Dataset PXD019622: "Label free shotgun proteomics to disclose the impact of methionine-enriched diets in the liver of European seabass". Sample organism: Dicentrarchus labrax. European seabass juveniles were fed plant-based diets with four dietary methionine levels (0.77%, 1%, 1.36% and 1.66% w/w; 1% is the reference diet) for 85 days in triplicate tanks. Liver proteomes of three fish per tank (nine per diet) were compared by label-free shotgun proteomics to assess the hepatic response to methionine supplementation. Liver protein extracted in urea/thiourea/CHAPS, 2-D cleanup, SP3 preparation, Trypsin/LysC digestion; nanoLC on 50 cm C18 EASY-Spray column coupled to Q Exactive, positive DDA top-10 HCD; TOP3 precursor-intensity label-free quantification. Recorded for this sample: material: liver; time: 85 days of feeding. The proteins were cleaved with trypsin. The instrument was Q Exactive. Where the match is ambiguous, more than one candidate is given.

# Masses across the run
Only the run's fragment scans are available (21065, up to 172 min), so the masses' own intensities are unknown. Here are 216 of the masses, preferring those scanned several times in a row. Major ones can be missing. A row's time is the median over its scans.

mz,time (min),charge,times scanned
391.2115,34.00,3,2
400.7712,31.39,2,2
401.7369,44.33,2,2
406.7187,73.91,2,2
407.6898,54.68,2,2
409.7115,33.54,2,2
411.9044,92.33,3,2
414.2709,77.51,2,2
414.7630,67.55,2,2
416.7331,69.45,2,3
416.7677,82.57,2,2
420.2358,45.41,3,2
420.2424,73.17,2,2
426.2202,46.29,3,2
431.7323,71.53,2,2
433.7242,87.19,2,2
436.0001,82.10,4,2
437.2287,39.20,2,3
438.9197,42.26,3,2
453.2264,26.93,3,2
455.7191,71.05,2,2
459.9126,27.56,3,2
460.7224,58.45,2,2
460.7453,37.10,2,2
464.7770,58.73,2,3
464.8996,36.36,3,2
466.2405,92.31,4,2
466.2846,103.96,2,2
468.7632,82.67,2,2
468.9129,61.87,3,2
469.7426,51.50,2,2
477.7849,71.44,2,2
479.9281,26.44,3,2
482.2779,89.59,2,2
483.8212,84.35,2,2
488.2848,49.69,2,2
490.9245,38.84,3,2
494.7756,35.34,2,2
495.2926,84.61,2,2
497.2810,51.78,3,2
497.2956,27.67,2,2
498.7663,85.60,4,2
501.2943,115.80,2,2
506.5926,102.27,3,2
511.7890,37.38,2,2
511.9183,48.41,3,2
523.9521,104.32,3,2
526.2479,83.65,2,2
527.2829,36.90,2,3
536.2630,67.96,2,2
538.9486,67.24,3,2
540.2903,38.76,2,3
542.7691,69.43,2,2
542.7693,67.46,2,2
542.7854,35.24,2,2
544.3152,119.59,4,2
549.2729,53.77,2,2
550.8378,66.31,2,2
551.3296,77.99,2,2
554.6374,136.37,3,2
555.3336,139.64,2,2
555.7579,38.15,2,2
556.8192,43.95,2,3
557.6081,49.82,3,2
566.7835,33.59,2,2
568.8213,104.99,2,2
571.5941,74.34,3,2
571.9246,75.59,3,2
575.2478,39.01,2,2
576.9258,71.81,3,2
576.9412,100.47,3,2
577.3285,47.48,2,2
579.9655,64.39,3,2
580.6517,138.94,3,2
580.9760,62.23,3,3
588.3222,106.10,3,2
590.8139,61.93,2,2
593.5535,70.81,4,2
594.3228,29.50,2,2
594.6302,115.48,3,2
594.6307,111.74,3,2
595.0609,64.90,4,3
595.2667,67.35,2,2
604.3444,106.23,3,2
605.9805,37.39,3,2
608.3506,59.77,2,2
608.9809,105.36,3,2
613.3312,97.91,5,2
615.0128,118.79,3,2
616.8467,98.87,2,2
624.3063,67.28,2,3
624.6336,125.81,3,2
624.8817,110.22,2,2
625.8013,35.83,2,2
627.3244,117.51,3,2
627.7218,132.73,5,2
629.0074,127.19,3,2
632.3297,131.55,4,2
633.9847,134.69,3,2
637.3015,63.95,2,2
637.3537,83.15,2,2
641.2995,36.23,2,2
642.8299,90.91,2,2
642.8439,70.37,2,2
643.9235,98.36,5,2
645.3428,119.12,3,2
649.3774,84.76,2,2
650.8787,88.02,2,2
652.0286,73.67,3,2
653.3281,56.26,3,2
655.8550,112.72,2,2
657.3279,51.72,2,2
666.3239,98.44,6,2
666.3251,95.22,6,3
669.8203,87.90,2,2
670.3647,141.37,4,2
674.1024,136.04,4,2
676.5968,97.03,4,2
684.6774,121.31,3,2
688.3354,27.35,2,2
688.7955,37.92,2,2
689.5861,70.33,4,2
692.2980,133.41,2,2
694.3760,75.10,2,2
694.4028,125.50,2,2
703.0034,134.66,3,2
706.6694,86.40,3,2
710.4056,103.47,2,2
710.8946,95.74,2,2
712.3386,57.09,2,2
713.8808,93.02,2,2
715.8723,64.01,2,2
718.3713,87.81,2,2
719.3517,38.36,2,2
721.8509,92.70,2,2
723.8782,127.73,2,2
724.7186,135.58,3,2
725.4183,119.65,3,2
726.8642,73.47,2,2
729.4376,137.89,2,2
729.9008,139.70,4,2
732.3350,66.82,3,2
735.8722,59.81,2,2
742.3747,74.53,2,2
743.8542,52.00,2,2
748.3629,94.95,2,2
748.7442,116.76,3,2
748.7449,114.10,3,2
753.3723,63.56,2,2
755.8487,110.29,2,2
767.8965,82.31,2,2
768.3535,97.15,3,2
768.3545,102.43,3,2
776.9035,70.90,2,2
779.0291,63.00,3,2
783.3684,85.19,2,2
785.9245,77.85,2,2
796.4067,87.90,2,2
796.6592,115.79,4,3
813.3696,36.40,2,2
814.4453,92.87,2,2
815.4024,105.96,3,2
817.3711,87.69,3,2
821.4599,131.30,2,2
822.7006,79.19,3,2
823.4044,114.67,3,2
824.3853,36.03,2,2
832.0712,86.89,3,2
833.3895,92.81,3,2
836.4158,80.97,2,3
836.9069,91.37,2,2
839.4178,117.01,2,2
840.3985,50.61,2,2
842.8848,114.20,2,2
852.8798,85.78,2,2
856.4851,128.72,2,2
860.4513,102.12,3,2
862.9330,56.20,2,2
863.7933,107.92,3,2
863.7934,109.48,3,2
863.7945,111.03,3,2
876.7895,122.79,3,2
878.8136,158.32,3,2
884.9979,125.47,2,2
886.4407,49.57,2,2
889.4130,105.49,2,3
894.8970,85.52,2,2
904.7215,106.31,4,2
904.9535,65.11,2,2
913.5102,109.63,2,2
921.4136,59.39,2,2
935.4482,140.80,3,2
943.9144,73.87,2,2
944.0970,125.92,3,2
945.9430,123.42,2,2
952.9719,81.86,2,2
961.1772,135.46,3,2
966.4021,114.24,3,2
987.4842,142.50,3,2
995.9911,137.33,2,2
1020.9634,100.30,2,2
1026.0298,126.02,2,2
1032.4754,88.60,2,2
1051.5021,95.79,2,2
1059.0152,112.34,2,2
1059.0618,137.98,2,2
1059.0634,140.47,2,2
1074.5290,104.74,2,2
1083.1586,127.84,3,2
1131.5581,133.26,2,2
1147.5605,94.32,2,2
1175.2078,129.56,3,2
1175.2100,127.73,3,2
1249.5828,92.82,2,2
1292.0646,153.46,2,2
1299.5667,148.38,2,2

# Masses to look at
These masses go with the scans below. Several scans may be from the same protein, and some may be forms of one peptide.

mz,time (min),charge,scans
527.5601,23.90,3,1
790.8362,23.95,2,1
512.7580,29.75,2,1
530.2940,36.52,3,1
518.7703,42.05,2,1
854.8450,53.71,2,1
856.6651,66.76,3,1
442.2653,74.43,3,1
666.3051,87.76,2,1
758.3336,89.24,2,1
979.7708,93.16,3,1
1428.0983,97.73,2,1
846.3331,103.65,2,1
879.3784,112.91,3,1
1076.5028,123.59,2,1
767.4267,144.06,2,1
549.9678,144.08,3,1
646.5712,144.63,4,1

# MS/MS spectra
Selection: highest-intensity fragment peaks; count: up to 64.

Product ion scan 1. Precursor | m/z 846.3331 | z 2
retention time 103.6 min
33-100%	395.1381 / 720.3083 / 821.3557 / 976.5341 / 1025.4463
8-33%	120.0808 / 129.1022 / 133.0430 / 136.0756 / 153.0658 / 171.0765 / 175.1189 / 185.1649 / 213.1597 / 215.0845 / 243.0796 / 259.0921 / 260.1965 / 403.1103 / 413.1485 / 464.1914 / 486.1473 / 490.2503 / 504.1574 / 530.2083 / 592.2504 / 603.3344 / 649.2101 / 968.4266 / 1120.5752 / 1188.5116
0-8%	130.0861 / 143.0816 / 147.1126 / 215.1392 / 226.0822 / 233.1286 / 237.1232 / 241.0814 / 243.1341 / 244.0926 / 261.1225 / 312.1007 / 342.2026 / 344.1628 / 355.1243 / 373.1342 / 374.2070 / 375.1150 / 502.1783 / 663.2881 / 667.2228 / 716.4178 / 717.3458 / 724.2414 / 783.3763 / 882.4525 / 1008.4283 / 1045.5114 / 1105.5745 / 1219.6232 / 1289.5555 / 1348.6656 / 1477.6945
Putative peptide: C[Pyro-carbamidomethyl]VC[Carbamidomethyl]TYGFTGAQC[Carbamidomethyl]ER, probability 0.75
Marked peaks: 175.1189 = y1 +R; 464.1914 = y3 +C[Carbamidomethyl]E; 592.2504 = y4 +Q; 663.2881 = y5 +A; 720.3083 = y6 +G; 821.3557 = y7 +T; 968.4266 = y8 +F; 1025.4463 = y9 +G; 1188.5116 = y10 +Y; 1289.5555 = y11 +T; 243.0796 = b2 +C[Pyro-carbamidomethyl]V; 403.1103 = b3 +C[Carbamidomethyl]; 504.1574 = b4 +T; 667.2228 = b5 +Y; 724.2414 = b6 +G; 1008.4283 = y9-NH3; 486.1473 = b4-H2O; 649.2101 = b5-H2O; 215.0845 = a2; 375.1150 = a3; 120.0808 = imm. F; 133.0430 = imm. C(cam); 136.0756 = imm. Y

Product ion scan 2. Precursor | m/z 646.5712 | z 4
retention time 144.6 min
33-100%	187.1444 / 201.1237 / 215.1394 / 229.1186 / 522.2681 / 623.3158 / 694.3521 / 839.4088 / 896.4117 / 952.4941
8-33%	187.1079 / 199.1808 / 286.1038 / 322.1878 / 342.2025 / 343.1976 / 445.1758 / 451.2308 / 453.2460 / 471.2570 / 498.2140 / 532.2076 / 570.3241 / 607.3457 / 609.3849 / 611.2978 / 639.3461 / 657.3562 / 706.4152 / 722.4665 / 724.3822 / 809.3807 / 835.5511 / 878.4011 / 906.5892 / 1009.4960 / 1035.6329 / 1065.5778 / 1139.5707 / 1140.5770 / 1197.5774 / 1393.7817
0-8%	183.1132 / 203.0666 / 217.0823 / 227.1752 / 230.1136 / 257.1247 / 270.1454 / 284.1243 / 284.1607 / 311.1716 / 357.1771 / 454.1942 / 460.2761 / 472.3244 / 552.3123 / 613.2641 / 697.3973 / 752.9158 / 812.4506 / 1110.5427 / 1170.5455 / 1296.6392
Putative peptide: TLQGAVSPMTDSVVSTISDATAEFR, probability 0.99
Marked peaks: 322.1878 = y2 +FR; 451.2308 = y3 +E; 522.2681 = y4 +A; 623.3158 = y5 +T; 694.3521 = y6 +A; 809.3807 = y7 +D; 896.4117 = y8 +S; 1009.4960 = y9 +I; 1110.5427 = y10 +T; 1197.5774 = y11 +S; 1296.6392 = y12 +V; 215.1394 = b2 +TL; 343.1976 = b3 +Q; 471.2570 = b5 +GA; 570.3241 = b6 +V; 657.3562 = b7 +S; 878.4011 = y8-H2O; 453.2460 = b5-H2O; 552.3123 = b6-H2O; 639.3461 = b7-H2O; 1170.5455 = b12-H2O; 187.1444 = a2; 183.1132 = int(IS-H2O); 187.1079 = int(VS); 201.1237 = int(IS); 203.0666 = int(DS); 217.0823 = int(TD); 257.1247 = int(QGA); 284.1607 = int(VSP); 445.1758 = int(PMTD); 532.2076 = int(PMTDS)

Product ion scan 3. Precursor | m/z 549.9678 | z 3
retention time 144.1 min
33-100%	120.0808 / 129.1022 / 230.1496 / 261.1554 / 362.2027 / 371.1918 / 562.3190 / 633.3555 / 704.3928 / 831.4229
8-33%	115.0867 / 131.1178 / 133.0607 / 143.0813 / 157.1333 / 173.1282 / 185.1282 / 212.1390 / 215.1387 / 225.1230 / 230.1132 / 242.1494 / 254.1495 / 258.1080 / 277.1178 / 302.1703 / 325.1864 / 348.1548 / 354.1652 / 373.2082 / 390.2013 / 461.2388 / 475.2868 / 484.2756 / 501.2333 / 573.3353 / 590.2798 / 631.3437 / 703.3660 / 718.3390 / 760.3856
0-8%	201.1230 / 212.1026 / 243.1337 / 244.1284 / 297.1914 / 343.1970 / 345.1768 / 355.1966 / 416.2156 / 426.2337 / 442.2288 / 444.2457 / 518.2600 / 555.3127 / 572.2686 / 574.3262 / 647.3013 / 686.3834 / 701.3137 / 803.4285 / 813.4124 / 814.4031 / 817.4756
Putative peptide: LQEIFEAIAASITKN, probability 0.99
Marked peaks: 133.0607 = y1 +N; 261.1554 = y2 +K; 362.2027 = y3 +T; 475.2868 = y4 +I; 562.3190 = y5 +S; 633.3555 = y6 +A; 704.3928 = y7 +A; 817.4756 = y8 +I; 242.1494 = b2 +LQ; 371.1918 = b3 +E; 484.2756 = b4 +I; 631.3437 = b5 +F; 760.3856 = b6 +E; 831.4229 = b7 +A; 244.1284 = y2-NH3; 345.1768 = y3-NH3; 686.3834 = y7-H2O; 225.1230 = b2-NH3; 354.1652 = b3-NH3; 813.4124 = b7-H2O; 814.4031 = b7-NH3; 343.1970 = a3; 803.4285 = a7; 115.0867 = int(AA-CO); 143.0813 = int(AA); 157.1333 = int(AI-CO); 173.1282 = int(SI-CO); 185.1282 = int(AI); 201.1230 = int(SI); 212.1026 = int(AAS-H2O); 212.1390 = int(TK-H2O); 215.1387 = int(IT); 230.1132 = int(AAS); 230.1496 = int(TK); 243.1337 = int(EI); 258.1080 = int(QE); 277.1178 = int(FE); 302.1703 = int(SIT); 348.1548 = int(FEA); 373.2082 = int(ASIT); 390.2013 = int(EIF); 461.2388 = int(IFEA); 518.2600 = int(QEIF); 120.0808 = imm. F

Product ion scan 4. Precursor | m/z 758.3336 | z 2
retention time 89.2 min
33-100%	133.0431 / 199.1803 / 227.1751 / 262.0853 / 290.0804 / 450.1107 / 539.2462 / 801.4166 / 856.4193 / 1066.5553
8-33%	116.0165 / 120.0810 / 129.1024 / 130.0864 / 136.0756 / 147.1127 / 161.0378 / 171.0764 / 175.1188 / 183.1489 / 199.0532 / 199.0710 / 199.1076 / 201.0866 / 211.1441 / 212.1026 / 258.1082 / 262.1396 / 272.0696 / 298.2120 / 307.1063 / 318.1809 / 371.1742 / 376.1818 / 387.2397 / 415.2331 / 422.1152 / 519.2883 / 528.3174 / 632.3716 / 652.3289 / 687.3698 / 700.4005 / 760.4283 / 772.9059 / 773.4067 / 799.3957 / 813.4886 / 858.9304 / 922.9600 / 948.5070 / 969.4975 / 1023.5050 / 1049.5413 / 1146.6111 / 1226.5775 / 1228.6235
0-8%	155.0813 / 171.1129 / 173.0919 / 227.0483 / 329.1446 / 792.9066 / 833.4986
Putative peptide: C[Carbamidomethyl]EC[Carbamidomethyl]PIGFIYNDK, probability 0.99
Marked peaks: 147.1127 = y1 +K; 262.1396 = y2 +D; 376.1818 = y3 +N; 539.2462 = y4 +Y; 652.3289 = y5 +I; 799.3957 = y6 +F; 856.4193 = y7 +G; 969.4975 = y8 +I; 1066.5553 = y9 +P; 1226.5775 = y10 +C[Carbamidomethyl]; 290.0804 = b2 +C[Carbamidomethyl]E; 450.1107 = b3 +C[Carbamidomethyl]; 129.1024 = y1-H2O; 130.0864 = y1-NH3; 272.0696 = b2-H2O; 133.0431 = a1; 262.0853 = a2; 422.1152 = a3; 171.1129 = int(IG); 183.1489 = int(PI-CO); 211.1441 = int(PI); 318.1809 = int(IGF); 371.1742 = int(C[Carbamidomethyl]PI); 415.2331 = int(PIGF); 528.3174 = int(PIGFI); 120.0810 = imm. F; 136.0756 = imm. Y

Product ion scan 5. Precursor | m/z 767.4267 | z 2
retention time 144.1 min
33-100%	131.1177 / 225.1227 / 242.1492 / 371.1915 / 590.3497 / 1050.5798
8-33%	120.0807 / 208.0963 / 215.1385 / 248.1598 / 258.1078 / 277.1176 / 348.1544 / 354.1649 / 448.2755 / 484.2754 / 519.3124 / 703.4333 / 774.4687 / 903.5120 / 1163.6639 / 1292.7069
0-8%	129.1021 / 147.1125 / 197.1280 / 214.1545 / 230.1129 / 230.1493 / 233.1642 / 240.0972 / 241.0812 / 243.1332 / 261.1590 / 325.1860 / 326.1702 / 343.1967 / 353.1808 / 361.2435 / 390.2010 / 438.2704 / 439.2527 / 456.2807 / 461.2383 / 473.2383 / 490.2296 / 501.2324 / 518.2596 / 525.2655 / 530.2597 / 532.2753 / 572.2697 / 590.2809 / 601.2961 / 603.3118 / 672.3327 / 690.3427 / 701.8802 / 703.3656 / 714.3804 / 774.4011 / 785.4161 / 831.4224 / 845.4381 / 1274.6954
Compared with scan 3, this peptide measures about 114.04 Da lighter. Shared peaks include that scan's b2, b3, b4 and b7. Moved by the same mass: that scan's y2 to 147.1125 (y1 here), y3 to 248.1598 (y2 here), y4 to 361.2435 (y3 here), y5 to 448.2755 (y4 here), y6 to 519.3124 (y5 here).
Putative peptide: LQEIFEAIAASITK, probability 0.99
Marked peaks: 147.1125 = y1 +K; 248.1598 = y2 +T; 361.2435 = y3 +I; 448.2755 = y4 +S; 519.3124 = y5 +A; 590.3497 = y6 +A; 703.4333 = y7 +I; 774.4687 = y8 +A; 903.5120 = y9 +E; 1050.5798 = y10 +F; 1163.6639 = y11 +I; 1292.7069 = y12 +E; 242.1492 = b2 +LQ; 371.1915 = b3 +E; 484.2754 = b4 +I; 831.4224 = b7 +FEA; 129.1021 = y1-H2O; 230.1493 = y2-H2O; 1274.6954 = y12-H2O; 701.8802 = y13-H2O++; 225.1227 = b2-NH3; 353.1808 = b3-H2O; 354.1649 = b3-NH3; 214.1545 = a2; 343.1967 = a3; 456.2807 = a4; 197.1280 = int(IT-H2O); 215.1385 = int(IT); 230.1129 = int(AAS); 233.1642 = int(IF-CO); 240.0972 = int(QE-H2O); 243.1332 = int(EI); 258.1078 = int(QE); 261.1590 = int(IF); 277.1176 = int(FE); 348.1544 = int(FEA); 390.2010 = int(EIF); 461.2383 = int(IFEA); 518.2596 = int(QEIF); 120.0807 = imm. F

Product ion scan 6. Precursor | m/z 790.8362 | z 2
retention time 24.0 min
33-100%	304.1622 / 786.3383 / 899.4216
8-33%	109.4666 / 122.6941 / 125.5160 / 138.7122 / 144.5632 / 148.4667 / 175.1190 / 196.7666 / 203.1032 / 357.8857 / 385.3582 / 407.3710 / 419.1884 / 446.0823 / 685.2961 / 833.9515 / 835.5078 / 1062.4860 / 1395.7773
Putative peptide: TEQC[Carbamidomethyl]YLTHEDER, probability 0.99
Marked peaks: 175.1190 = y1 +R; 304.1622 = y2 +E; 419.1884 = y3 +D; 685.2961 = y5 +HE; 786.3383 = y6 +T; 899.4216 = y7 +L; 1062.4860 = y8 +Y; 203.1032 = a2

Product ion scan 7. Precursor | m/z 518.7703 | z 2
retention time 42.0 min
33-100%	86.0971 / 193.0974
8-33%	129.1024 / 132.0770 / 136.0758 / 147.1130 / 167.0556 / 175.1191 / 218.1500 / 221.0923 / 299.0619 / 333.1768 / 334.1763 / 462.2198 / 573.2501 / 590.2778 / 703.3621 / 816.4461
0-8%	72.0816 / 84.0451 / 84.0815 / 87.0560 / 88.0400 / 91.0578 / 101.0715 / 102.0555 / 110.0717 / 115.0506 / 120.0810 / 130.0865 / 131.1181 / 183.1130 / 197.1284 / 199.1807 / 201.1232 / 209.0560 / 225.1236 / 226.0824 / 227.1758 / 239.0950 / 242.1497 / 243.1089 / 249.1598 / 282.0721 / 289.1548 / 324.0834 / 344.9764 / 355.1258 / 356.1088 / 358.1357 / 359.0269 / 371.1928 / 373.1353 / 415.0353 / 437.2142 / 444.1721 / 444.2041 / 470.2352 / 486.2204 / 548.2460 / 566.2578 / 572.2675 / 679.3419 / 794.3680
Putative peptide: GYILQEDAK, probability 0.99
Marked peaks: 147.1130 = y1 +K; 218.1500 = y2 +A; 333.1768 = y3 +D; 462.2198 = y4 +E; 590.2778 = y5 +Q; 703.3621 = y6 +L; 816.4461 = y7 +I; 221.0923 = b2 +GY; 334.1763 = b3 +I; 129.1024 = y1-H2O; 130.0865 = y1-NH3; 201.1232 = y2-NH3; 444.2041 = y4-H2O; 572.2675 = y5-H2O; 573.2501 = y5-NH3; 193.0974 = a2; 199.1807 = int(IL-CO); 227.1758 = int(IL); 242.1497 = int(LQ); 355.1258 = int(QED-H2O); 371.1928 = int(LQE); 373.1353 = int(QED); 444.1721 = int(QEDA); 486.2204 = int(LQED); 84.0451 = imm. E-H2O; 84.0815 = imm. K-NH3; 86.0971 = imm. L/I; 88.0400 = imm. D; 101.0715 = imm. Q; 102.0555 = imm. E; 136.0758 = imm. Y
Looks chimeric with: NQDLEFDR (2+), giving 175.1191 = y1; 243.1089 = b2; 358.1357 = b3; 437.2142 = y3; 566.2578 = y4; 679.3419 = y5; 794.3680 = y6

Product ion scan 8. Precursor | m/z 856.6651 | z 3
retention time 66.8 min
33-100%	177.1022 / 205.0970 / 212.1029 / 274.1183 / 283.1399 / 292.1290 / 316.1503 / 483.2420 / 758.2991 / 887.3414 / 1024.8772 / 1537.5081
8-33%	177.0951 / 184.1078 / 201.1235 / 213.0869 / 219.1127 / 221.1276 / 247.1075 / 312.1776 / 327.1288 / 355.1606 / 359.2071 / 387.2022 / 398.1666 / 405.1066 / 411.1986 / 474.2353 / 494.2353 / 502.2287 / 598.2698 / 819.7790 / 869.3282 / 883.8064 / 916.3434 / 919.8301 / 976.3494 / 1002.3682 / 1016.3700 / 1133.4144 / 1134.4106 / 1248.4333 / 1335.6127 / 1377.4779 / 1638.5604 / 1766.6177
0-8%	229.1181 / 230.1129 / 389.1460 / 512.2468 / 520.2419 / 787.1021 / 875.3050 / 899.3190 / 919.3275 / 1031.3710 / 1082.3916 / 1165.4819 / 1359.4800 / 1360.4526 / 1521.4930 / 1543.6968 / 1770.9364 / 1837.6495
Putative peptide: GFSLDPNAQTC[Carbamidomethyl]EDMDEC[Carbamidomethyl]DGNHR, probability 0.99
Marked peaks: 312.1776 = y2 +HR; 483.2420 = y4 +GN; 598.2698 = y5 +D; 758.2991 = y6 +C[Carbamidomethyl]; 887.3414 = y7 +E; 1002.3682 = y8 +D; 1133.4144 = y9 +M; 1248.4333 = y10 +D; 1377.4779 = y11 +E; 1537.5081 = y12 +C[Carbamidomethyl]; 1638.5604 = y13 +T; 819.7790 = y13++; 1766.6177 = y14 +Q; 883.8064 = y14++; 1837.6495 = y15 +A; 919.3275 = y15++; 976.3494 = y16++ +N; 1024.8772 = y17++ +P; 1082.3916 = y18++ +D; 205.0970 = b2 +GF; 292.1290 = b3 +S; 520.2419 = b5 +LD; 869.3282 = y7-H2O; 1360.4526 = y11-NH3; 875.3050 = y14-NH3++; 1016.3700 = y17-NH3++; 274.1183 = b3-H2O; 387.2022 = b4-H2O; 502.2287 = b5-H2O; 177.1022 = a2; 184.1078 = int(PN-CO); 201.1235 = int(SL); 212.1029 = int(PN); 213.0869 = int(DP); 229.1181 = int(LD); 230.1129 = int(QT); 283.1399 = int(PNA); 316.1503 = int(SLD); 327.1288 = int(DPN); 398.1666 = int(DPNA); 405.1066 = int(C[Carbamidomethyl]ED); 411.1986 = int(PNAQ); 512.2468 = int(PNAQT); 919.8301 = y15++ M+1; 1134.4106 = y9 M+1

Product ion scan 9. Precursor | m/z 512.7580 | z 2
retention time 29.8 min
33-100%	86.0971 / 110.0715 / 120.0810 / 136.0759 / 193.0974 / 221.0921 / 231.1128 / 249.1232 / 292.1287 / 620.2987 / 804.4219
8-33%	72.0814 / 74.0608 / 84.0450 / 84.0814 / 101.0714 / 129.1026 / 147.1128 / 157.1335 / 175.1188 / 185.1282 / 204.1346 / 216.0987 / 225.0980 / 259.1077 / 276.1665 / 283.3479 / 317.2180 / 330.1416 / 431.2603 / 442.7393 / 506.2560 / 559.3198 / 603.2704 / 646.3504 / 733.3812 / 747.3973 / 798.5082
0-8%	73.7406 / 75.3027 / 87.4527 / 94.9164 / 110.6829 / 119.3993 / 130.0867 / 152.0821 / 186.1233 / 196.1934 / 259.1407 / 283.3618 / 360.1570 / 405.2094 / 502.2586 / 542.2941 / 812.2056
Putative peptide: GYALNTETR, probability 0.99
Marked peaks: 175.1188 = y1 +R; 276.1665 = y2 +T; 506.2560 = y4 +TE; 733.3812 = y6 +LN; 804.4219 = y7 +A; 221.0921 = b2 +GY; 292.1287 = b3 +A; 405.2094 = b4 +L; 620.2987 = b6 +NT; 259.1407 = y2-NH3; 603.2704 = b6-NH3; 193.0974 = a2; 157.1335 = int(AL-CO); 185.1282 = int(AL); 216.0987 = int(NT); 74.0608 = imm. T; 84.0450 = imm. E-H2O; 86.0971 = imm. L/I; 136.0759 = imm. Y

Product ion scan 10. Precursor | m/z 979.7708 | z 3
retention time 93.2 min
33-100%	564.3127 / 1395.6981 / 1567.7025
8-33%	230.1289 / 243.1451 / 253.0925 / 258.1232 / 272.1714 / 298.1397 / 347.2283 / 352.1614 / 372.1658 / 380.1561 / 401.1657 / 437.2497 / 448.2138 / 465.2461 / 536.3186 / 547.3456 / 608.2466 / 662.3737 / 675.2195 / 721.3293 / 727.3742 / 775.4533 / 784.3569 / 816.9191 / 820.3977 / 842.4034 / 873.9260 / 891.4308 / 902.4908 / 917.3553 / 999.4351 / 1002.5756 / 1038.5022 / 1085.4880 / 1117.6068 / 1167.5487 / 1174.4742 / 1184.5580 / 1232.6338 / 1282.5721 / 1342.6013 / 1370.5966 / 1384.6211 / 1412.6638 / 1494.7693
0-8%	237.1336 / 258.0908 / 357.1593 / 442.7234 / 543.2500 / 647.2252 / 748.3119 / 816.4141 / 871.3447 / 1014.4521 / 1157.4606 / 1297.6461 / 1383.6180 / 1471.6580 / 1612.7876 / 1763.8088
Putative peptide: AWNKPC[Carbamidomethyl]EQC[Carbamidomethyl]PVPSTDEFAVLC[Carbamidomethyl]GSER, probability 0.99
Marked peaks: 448.2138 = y4; 608.2466 = y5 +C[Carbamidomethyl]; 721.3293 = y6 +L; 820.3977 = y7 +V; 891.4308 = y8 +A; 1038.5022 = y9 +F; 1167.5487 = y10 +E; 1282.5721 = y11 +D; 1383.6180 = y12 +T; 1567.7025 = y14 +PS; 784.3569 = y14++; 1763.8088 = y16 +PV; 258.1232 = b2 +AW; 372.1658 = b3 +N; 1014.4521 = b8; 1174.4742 = b9 +C[Carbamidomethyl]; 1370.5966 = b11 +PV; 352.1614 = y6-H2O++; 230.1289 = a2; 1342.6013 = a11; 243.1451 = int(NK); 258.0908 = int(PC[Carbamidomethyl]); 357.1593 = int(C[Carbamidomethyl]PV); 401.1657 = int(PSTD); 675.2195 = int(PC[Carbamidomethyl]EQC[Carbamidomethyl])

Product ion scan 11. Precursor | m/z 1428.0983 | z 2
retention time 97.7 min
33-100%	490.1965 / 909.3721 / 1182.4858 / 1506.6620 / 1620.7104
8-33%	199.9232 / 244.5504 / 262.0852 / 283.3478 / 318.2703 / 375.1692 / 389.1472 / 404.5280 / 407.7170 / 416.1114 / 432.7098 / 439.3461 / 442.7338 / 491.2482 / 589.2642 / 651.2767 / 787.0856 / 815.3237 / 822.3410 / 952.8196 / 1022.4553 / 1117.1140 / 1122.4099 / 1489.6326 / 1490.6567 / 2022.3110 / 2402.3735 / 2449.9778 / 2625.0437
Putative peptide: TC[Carbamidomethyl]LDVDEC[Carbamidomethyl]ELNPNIC[Carbamidomethyl]LSGNC[Carbamidomethyl]ENTK, probability 0.99
Marked peaks: 491.2482 = y4; 651.2767 = y5 +C[Carbamidomethyl]; 822.3410 = y7 +GN; 909.3721 = y8 +S; 1022.4553 = y9 +L; 1182.4858 = y10 +C[Carbamidomethyl]; 1506.6620 = y13 +PNI; 1620.7104 = y14 +N; 262.0852 = b2 +TC[Carbamidomethyl]; 375.1692 = b3 +L; 490.1965 = b4 +D; 589.2642 = b5 +V; 1122.4099 = b9; 1489.6326 = y13-NH3; 815.3237 = b7-H2O; 389.1472 = int(C[Carbamidomethyl]LD)

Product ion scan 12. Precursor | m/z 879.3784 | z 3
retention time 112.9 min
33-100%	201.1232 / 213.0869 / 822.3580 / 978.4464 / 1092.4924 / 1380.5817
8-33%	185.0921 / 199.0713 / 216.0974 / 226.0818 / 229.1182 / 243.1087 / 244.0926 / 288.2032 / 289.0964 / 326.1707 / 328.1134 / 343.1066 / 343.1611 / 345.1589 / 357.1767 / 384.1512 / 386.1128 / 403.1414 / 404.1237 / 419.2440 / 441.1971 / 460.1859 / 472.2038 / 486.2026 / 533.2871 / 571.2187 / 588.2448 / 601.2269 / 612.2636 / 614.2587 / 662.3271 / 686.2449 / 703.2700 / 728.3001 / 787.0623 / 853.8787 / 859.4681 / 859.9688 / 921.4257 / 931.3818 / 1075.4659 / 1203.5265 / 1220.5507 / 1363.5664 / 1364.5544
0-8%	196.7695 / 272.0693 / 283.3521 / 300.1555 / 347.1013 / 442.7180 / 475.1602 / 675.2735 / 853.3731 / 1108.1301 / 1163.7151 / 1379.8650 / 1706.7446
Putative peptide: DINEC[Carbamidomethyl]ALDPDIC[Carbamidomethyl]QNGVC[Carbamidomethyl]ENMLR, probability 0.99
Marked peaks: 288.2032 = y2 +LR; 419.2440 = y3 +M; 533.2871 = y4 +N; 662.3271 = y5 +E; 822.3580 = y6 +C[Carbamidomethyl]; 921.4257 = y7 +V; 978.4464 = y8 +G; 1092.4924 = y9 +N; 1220.5507 = y10 +Q; 1380.5817 = y11 +C[Carbamidomethyl]; 853.3731 = y14++ +PDI; 229.1182 = b2 +DI; 343.1611 = b3 +N; 472.2038 = b4 +E; 703.2700 = b6 +C[Carbamidomethyl]A; 931.3818 = b8 +LD; 1075.4659 = y9-NH3; 1203.5265 = y10-NH3; 1363.5664 = y11-NH3; 686.2449 = b6-NH3; 201.1232 = a2; 675.2735 = a6; 185.0921 = int(DP-CO); 213.0869 = int(DP); 216.0974 = int(NE-CO); 226.0818 = int(NE-H2O); 243.1087 = int(QN); 244.0926 = int(NE); 289.0964 = int(C[Carbamidomethyl]Q); 300.1555 = int(ALD); 326.1707 = int(LDP); 328.1134 = int(DPD); 345.1589 = int(C[Carbamidomethyl]AL); 357.1767 = int(INE); 386.1128 = int(NEC[Carbamidomethyl]-H2O); 403.1414 = int(C[Carbamidomethyl]QN); 404.1237 = int(NEC[Carbamidomethyl]); 441.1971 = int(LDPD); 460.1859 = int(C[Carbamidomethyl]ALD); 475.1602 = int(NEC[Carbamidomethyl]A); 486.2026 = int(PDIC[Carbamidomethyl]); 614.2587 = int(PDIC[Carbamidomethyl]Q); 728.3001 = int(PDIC[Carbamidomethyl]QN); 853.8787 = y14++ M+1

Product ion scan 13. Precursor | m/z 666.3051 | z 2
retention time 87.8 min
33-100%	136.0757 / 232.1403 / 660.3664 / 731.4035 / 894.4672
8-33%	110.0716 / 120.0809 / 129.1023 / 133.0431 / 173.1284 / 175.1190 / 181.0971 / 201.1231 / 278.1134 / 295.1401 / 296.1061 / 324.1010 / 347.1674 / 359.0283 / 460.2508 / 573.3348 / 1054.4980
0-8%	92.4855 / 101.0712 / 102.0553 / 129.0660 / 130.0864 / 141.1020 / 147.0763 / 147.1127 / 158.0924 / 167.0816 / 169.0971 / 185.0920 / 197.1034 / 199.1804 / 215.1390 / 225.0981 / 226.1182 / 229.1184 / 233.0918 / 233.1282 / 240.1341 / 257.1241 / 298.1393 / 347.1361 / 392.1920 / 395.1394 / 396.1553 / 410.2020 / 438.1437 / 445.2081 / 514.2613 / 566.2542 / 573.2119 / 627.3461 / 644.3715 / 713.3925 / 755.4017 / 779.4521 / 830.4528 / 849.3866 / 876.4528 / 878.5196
Putative peptide: GGYC[Carbamidomethyl]YASLLN[Deamidated]GR, probability 0.99
Marked peaks: 175.1190 = y1 +R; 232.1403 = y2 +G; 347.1674 = y3 +N[Deamidated]; 460.2508 = y4 +L; 573.3348 = y5 +L; 660.3664 = y6 +S; 731.4035 = y7 +A; 894.4672 = y8 +Y; 1054.4980 = y9 +C[Carbamidomethyl]; 278.1134 = b3 +GGY; 438.1437 = b4 +C[Carbamidomethyl]; 158.0924 = y1-NH3; 713.3925 = y7-H2O; 876.4528 = y8-H2O; 173.1284 = int(SL-CO); 201.1231 = int(SL); 229.1184 = int(LN[Deamidated]); 296.1061 = int(YC[Carbamidomethyl]-CO); 324.1010 = int(YC[Carbamidomethyl]); 395.1394 = int(C[Carbamidomethyl]YA); 133.0431 = imm. C(cam); 136.0757 = imm. Y

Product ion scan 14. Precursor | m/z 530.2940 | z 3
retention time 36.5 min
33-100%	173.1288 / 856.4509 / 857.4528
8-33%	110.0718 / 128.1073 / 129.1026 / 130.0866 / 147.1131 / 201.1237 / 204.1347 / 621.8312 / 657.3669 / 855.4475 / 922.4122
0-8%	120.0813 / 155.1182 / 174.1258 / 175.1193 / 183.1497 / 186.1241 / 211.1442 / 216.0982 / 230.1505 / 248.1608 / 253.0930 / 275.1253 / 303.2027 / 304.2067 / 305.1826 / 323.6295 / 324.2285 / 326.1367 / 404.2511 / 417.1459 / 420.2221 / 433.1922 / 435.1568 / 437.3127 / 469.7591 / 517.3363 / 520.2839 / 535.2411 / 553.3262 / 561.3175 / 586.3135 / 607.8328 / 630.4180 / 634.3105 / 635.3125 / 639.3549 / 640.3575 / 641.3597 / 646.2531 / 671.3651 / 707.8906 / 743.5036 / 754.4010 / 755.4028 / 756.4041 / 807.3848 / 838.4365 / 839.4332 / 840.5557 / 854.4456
Putative peptide: RGQC[Carbamidomethyl]VRPLFGAVTK, probability 0.90
Marked peaks: 147.1131 = y1 +K; 248.1608 = y2 +T; 854.4456 = b7; 586.3135 = b10++ +LFG; 621.8312 = b11++ +A; 671.3651 = b12++ +V; 129.1026 = y1-H2O; 130.0866 = y1-NH3; 230.1505 = y2-H2O; 201.1237 = y4-NH3++; 707.8906 = y13-H2O++; 120.0813 = imm. F

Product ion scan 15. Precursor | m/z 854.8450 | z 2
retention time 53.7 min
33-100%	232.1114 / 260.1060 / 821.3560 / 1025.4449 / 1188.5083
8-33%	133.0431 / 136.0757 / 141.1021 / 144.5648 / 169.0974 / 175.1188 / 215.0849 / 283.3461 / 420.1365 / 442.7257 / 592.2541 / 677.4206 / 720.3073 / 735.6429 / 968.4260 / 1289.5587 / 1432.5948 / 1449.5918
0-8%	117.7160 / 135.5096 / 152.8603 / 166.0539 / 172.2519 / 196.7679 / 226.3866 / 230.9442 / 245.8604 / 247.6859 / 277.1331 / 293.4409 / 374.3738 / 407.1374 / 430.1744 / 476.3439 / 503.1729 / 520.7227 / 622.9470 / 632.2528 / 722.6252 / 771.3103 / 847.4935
Putative peptide: C[Carbamidomethyl]VC[Carbamidomethyl]TYGFTGAQC[Carbamidomethyl]ER, probability 0.99
Marked peaks: 175.1188 = y1 +R; 592.2541 = y4 +QC[Carbamidomethyl]E; 720.3073 = y6 +GA; 821.3560 = y7 +T; 968.4260 = y8 +F; 1025.4449 = y9 +G; 1188.5083 = y10 +Y; 1289.5587 = y11 +T; 1449.5918 = y12 +C[Carbamidomethyl]; 260.1060 = b2 +C[Carbamidomethyl]V; 420.1365 = b3 +C[Carbamidomethyl]; 503.1729 = b4-H2O; 133.0431 = a1; 232.1114 = a2; 136.0757 = imm. Y

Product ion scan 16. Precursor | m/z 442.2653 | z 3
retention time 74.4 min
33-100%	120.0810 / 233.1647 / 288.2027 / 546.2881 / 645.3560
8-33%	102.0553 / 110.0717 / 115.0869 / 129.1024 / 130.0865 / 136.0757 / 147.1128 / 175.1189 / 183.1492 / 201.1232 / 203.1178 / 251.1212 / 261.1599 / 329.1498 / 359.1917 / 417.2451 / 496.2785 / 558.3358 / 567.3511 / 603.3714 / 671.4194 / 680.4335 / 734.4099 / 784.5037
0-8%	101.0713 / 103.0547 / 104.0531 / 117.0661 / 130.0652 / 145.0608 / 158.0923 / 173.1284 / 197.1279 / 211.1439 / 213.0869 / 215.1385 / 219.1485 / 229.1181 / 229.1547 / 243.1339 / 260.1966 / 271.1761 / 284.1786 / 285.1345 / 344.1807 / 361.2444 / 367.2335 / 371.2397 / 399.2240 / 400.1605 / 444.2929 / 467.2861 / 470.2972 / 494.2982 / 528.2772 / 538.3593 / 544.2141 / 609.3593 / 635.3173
Putative peptide: VKLEPIVEELR, probability 0.99
Marked peaks: 175.1189 = y1 +R; 288.2027 = y2 +L; 417.2451 = y3 +E; 546.2881 = y4 +E; 645.3560 = y5 +V; 470.2972 = b4; 567.3511 = b5 +P; 284.1786 = b5++; 680.4335 = b6 +I; 158.0923 = y1-NH3; 271.1761 = y2-NH3; 528.2772 = y4-H2O; 211.1439 = b2-NH3; 102.0553 = imm. E

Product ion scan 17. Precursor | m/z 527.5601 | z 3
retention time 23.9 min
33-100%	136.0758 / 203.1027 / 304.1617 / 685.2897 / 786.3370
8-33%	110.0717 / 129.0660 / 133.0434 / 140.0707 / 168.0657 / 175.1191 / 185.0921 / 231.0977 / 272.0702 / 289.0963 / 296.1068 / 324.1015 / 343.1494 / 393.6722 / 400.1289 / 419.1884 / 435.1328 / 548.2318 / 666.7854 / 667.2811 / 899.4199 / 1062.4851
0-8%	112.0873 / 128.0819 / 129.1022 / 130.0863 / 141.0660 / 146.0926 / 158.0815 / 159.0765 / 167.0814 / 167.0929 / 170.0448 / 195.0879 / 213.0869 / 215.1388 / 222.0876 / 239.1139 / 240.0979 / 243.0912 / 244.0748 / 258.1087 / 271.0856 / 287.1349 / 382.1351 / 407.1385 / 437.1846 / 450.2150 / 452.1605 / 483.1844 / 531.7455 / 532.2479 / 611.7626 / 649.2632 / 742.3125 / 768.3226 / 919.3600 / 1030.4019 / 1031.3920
The same neutral mass as scan 6, at another charge and at about the same time. Shared peaks include that scan's y1, y2, y3, y5, y6, y7 and y8.
Putative peptide: TEQC[Carbamidomethyl]YLTHEDER, probability 0.99
Marked peaks: 175.1191 = y1 +R; 304.1617 = y2 +E; 419.1884 = y3 +D; 548.2318 = y4 +E; 685.2897 = y5 +H; 343.1494 = y5++; 786.3370 = y6 +T; 393.6722 = y6++; 899.4199 = y7 +L; 450.2150 = y7++; 1062.4851 = y8 +Y; 531.7455 = y8++; 611.7626 = y9++ +C[Carbamidomethyl]; 231.0977 = b2 +TE; 287.1349 = y2-NH3; 667.2811 = y5-H2O; 768.3226 = y6-H2O; 666.7854 = y10-H2O++; 213.0869 = b2-H2O; 203.1027 = a2; 215.1388 = int(LT); 239.1139 = int(TH); 240.0979 = int(EQ-H2O); 258.1087 = int(EQ); 289.0963 = int(QC[Carbamidomethyl]); 296.1068 = int(C[Carbamidomethyl]Y-CO); 324.1015 = int(C[Carbamidomethyl]Y); 382.1351 = int(HED); 437.1846 = int(C[Carbamidomethyl]YL); 452.1605 = int(QC[Carbamidomethyl]Y); 483.1844 = int(THED); 110.0717 = imm. H; 112.0873 = imm. R-NH3; 133.0434 = imm. C(cam); 136.0758 = imm. Y; 532.2479 = y8++ M+1

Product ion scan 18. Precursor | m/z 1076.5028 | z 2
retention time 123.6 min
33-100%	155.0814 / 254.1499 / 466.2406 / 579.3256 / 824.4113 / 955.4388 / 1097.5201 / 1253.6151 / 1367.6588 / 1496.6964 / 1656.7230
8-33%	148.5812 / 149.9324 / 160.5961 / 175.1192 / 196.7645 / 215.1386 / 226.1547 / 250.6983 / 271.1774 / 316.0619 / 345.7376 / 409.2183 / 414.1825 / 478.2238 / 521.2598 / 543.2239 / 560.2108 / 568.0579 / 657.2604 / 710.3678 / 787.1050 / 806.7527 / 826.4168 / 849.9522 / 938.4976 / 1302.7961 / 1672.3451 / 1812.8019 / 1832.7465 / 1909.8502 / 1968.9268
Putative peptide: EIPGVC[Carbamidomethyl]ENGVC[Carbamidomethyl]INMIGSFR, probability 0.99
Marked peaks: 175.1192 = y1 +R; 409.2183 = y3 +SF; 466.2406 = y4 +G; 579.3256 = y5 +I; 710.3678 = y6 +M; 824.4113 = y7 +N; 1097.5201 = y9 +C[Carbamidomethyl]I; 1253.6151 = y11 +GV; 1367.6588 = y12 +N; 1496.6964 = y13 +E; 1656.7230 = y14 +C[Carbamidomethyl]; 1812.8019 = y16 +GV; 1909.8502 = y17 +P; 955.4388 = y17++; 215.1386 = a2; 155.0814 = int(PG); 254.1499 = int(PGV); 414.1825 = int(PGVC[Carbamidomethyl]); 543.2239 = int(PGVC[Carbamidomethyl]E)

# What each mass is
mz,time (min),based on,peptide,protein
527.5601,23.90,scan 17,TEQC[Carbamidomethyl]YLTHEDER,fbn1
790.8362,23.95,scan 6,TEQC[Carbamidomethyl]YLTHEDER,fbn1
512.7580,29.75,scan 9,GYALNTETR,fbn1
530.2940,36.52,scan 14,RGQC[Carbamidomethyl]VRPLFGAVTK,fbn1
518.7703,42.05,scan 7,GYILQEDAK,fbn1
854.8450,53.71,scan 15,C[Carbamidomethyl]VC[Carbamidomethyl]TYGFTGAQC[Carbamidomethyl]ER,fbn1
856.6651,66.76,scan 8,GFSLDPNAQTC[Carbamidomethyl]EDMDEC[Carbamidomethyl]DGNHR,fbn1
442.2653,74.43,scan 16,VKLEPIVEELR,Apolipoprotein A-I (A0A8P4GDQ8)
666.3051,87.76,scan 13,GGYC[Carbamidomethyl]YASLLN[Deamidated]GR,fbn1
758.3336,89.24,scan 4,C[Carbamidomethyl]EC[Carbamidomethyl]PIGFIYNDK,fbn1
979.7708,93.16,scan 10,AWNKPC[Carbamidomethyl]EQC[Carbamidomethyl]PVPSTDEFAVLC[Carbamidomethyl]GSER,fbn1
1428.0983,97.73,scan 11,TC[Carbamidomethyl]LDVDEC[Carbamidomethyl]ELNPNIC[Carbamidomethyl]LSGNC[Carbamidomethyl]ENTK,fbn1
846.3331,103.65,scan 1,C[Pyro-carbamidomethyl]VC[Carbamidomethyl]TYGFTGAQC[Carbamidomethyl]ER (uncertain),"fbn1, if the peptide is right"
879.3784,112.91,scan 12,DINEC[Carbamidomethyl]ALDPDIC[Carbamidomethyl]QNGVC[Carbamidomethyl]ENMLR,fbn1
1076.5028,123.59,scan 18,EIPGVC[Carbamidomethyl]ENGVC[Carbamidomethyl]INMIGSFR,fbn1
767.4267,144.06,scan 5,LQEIFEAIAASITK,Apolipoprotein A-I (A0A8P4GDQ8)
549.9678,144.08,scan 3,LQEIFEAIAASITKN,Apolipoprotein A-I (A0A8P4GDQ8)
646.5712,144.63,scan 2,TLQGAVSPMTDSVVSTISDATAEFR,Apolipoprotein A-I (A0A8P4GDQ8)

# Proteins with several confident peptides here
- Scans 2, 3, 5 and 16: 4 peptides of Apolipoprotein A-I (LOC127362115, A0A8P4GDQ8). These scans cover residues 79-103, 159-169 and 249-263 of its 263 residues.
- Scans 4, 6, 7, 8, 9, 10, 11, 12, 13, 14, 15, 17 and 18: 12 peptides of Fibrillin-1 (fbn1, A0A8P4KN02). These scans cover residues 175-188, 342-353, 705-718, 761-782, 993-1004, 1315-1338, 1675-1683, 1767-1791, 1811-1841, 2512-2520 and 2594-2615 of its 2914 residues. Scan 1 may belong here too.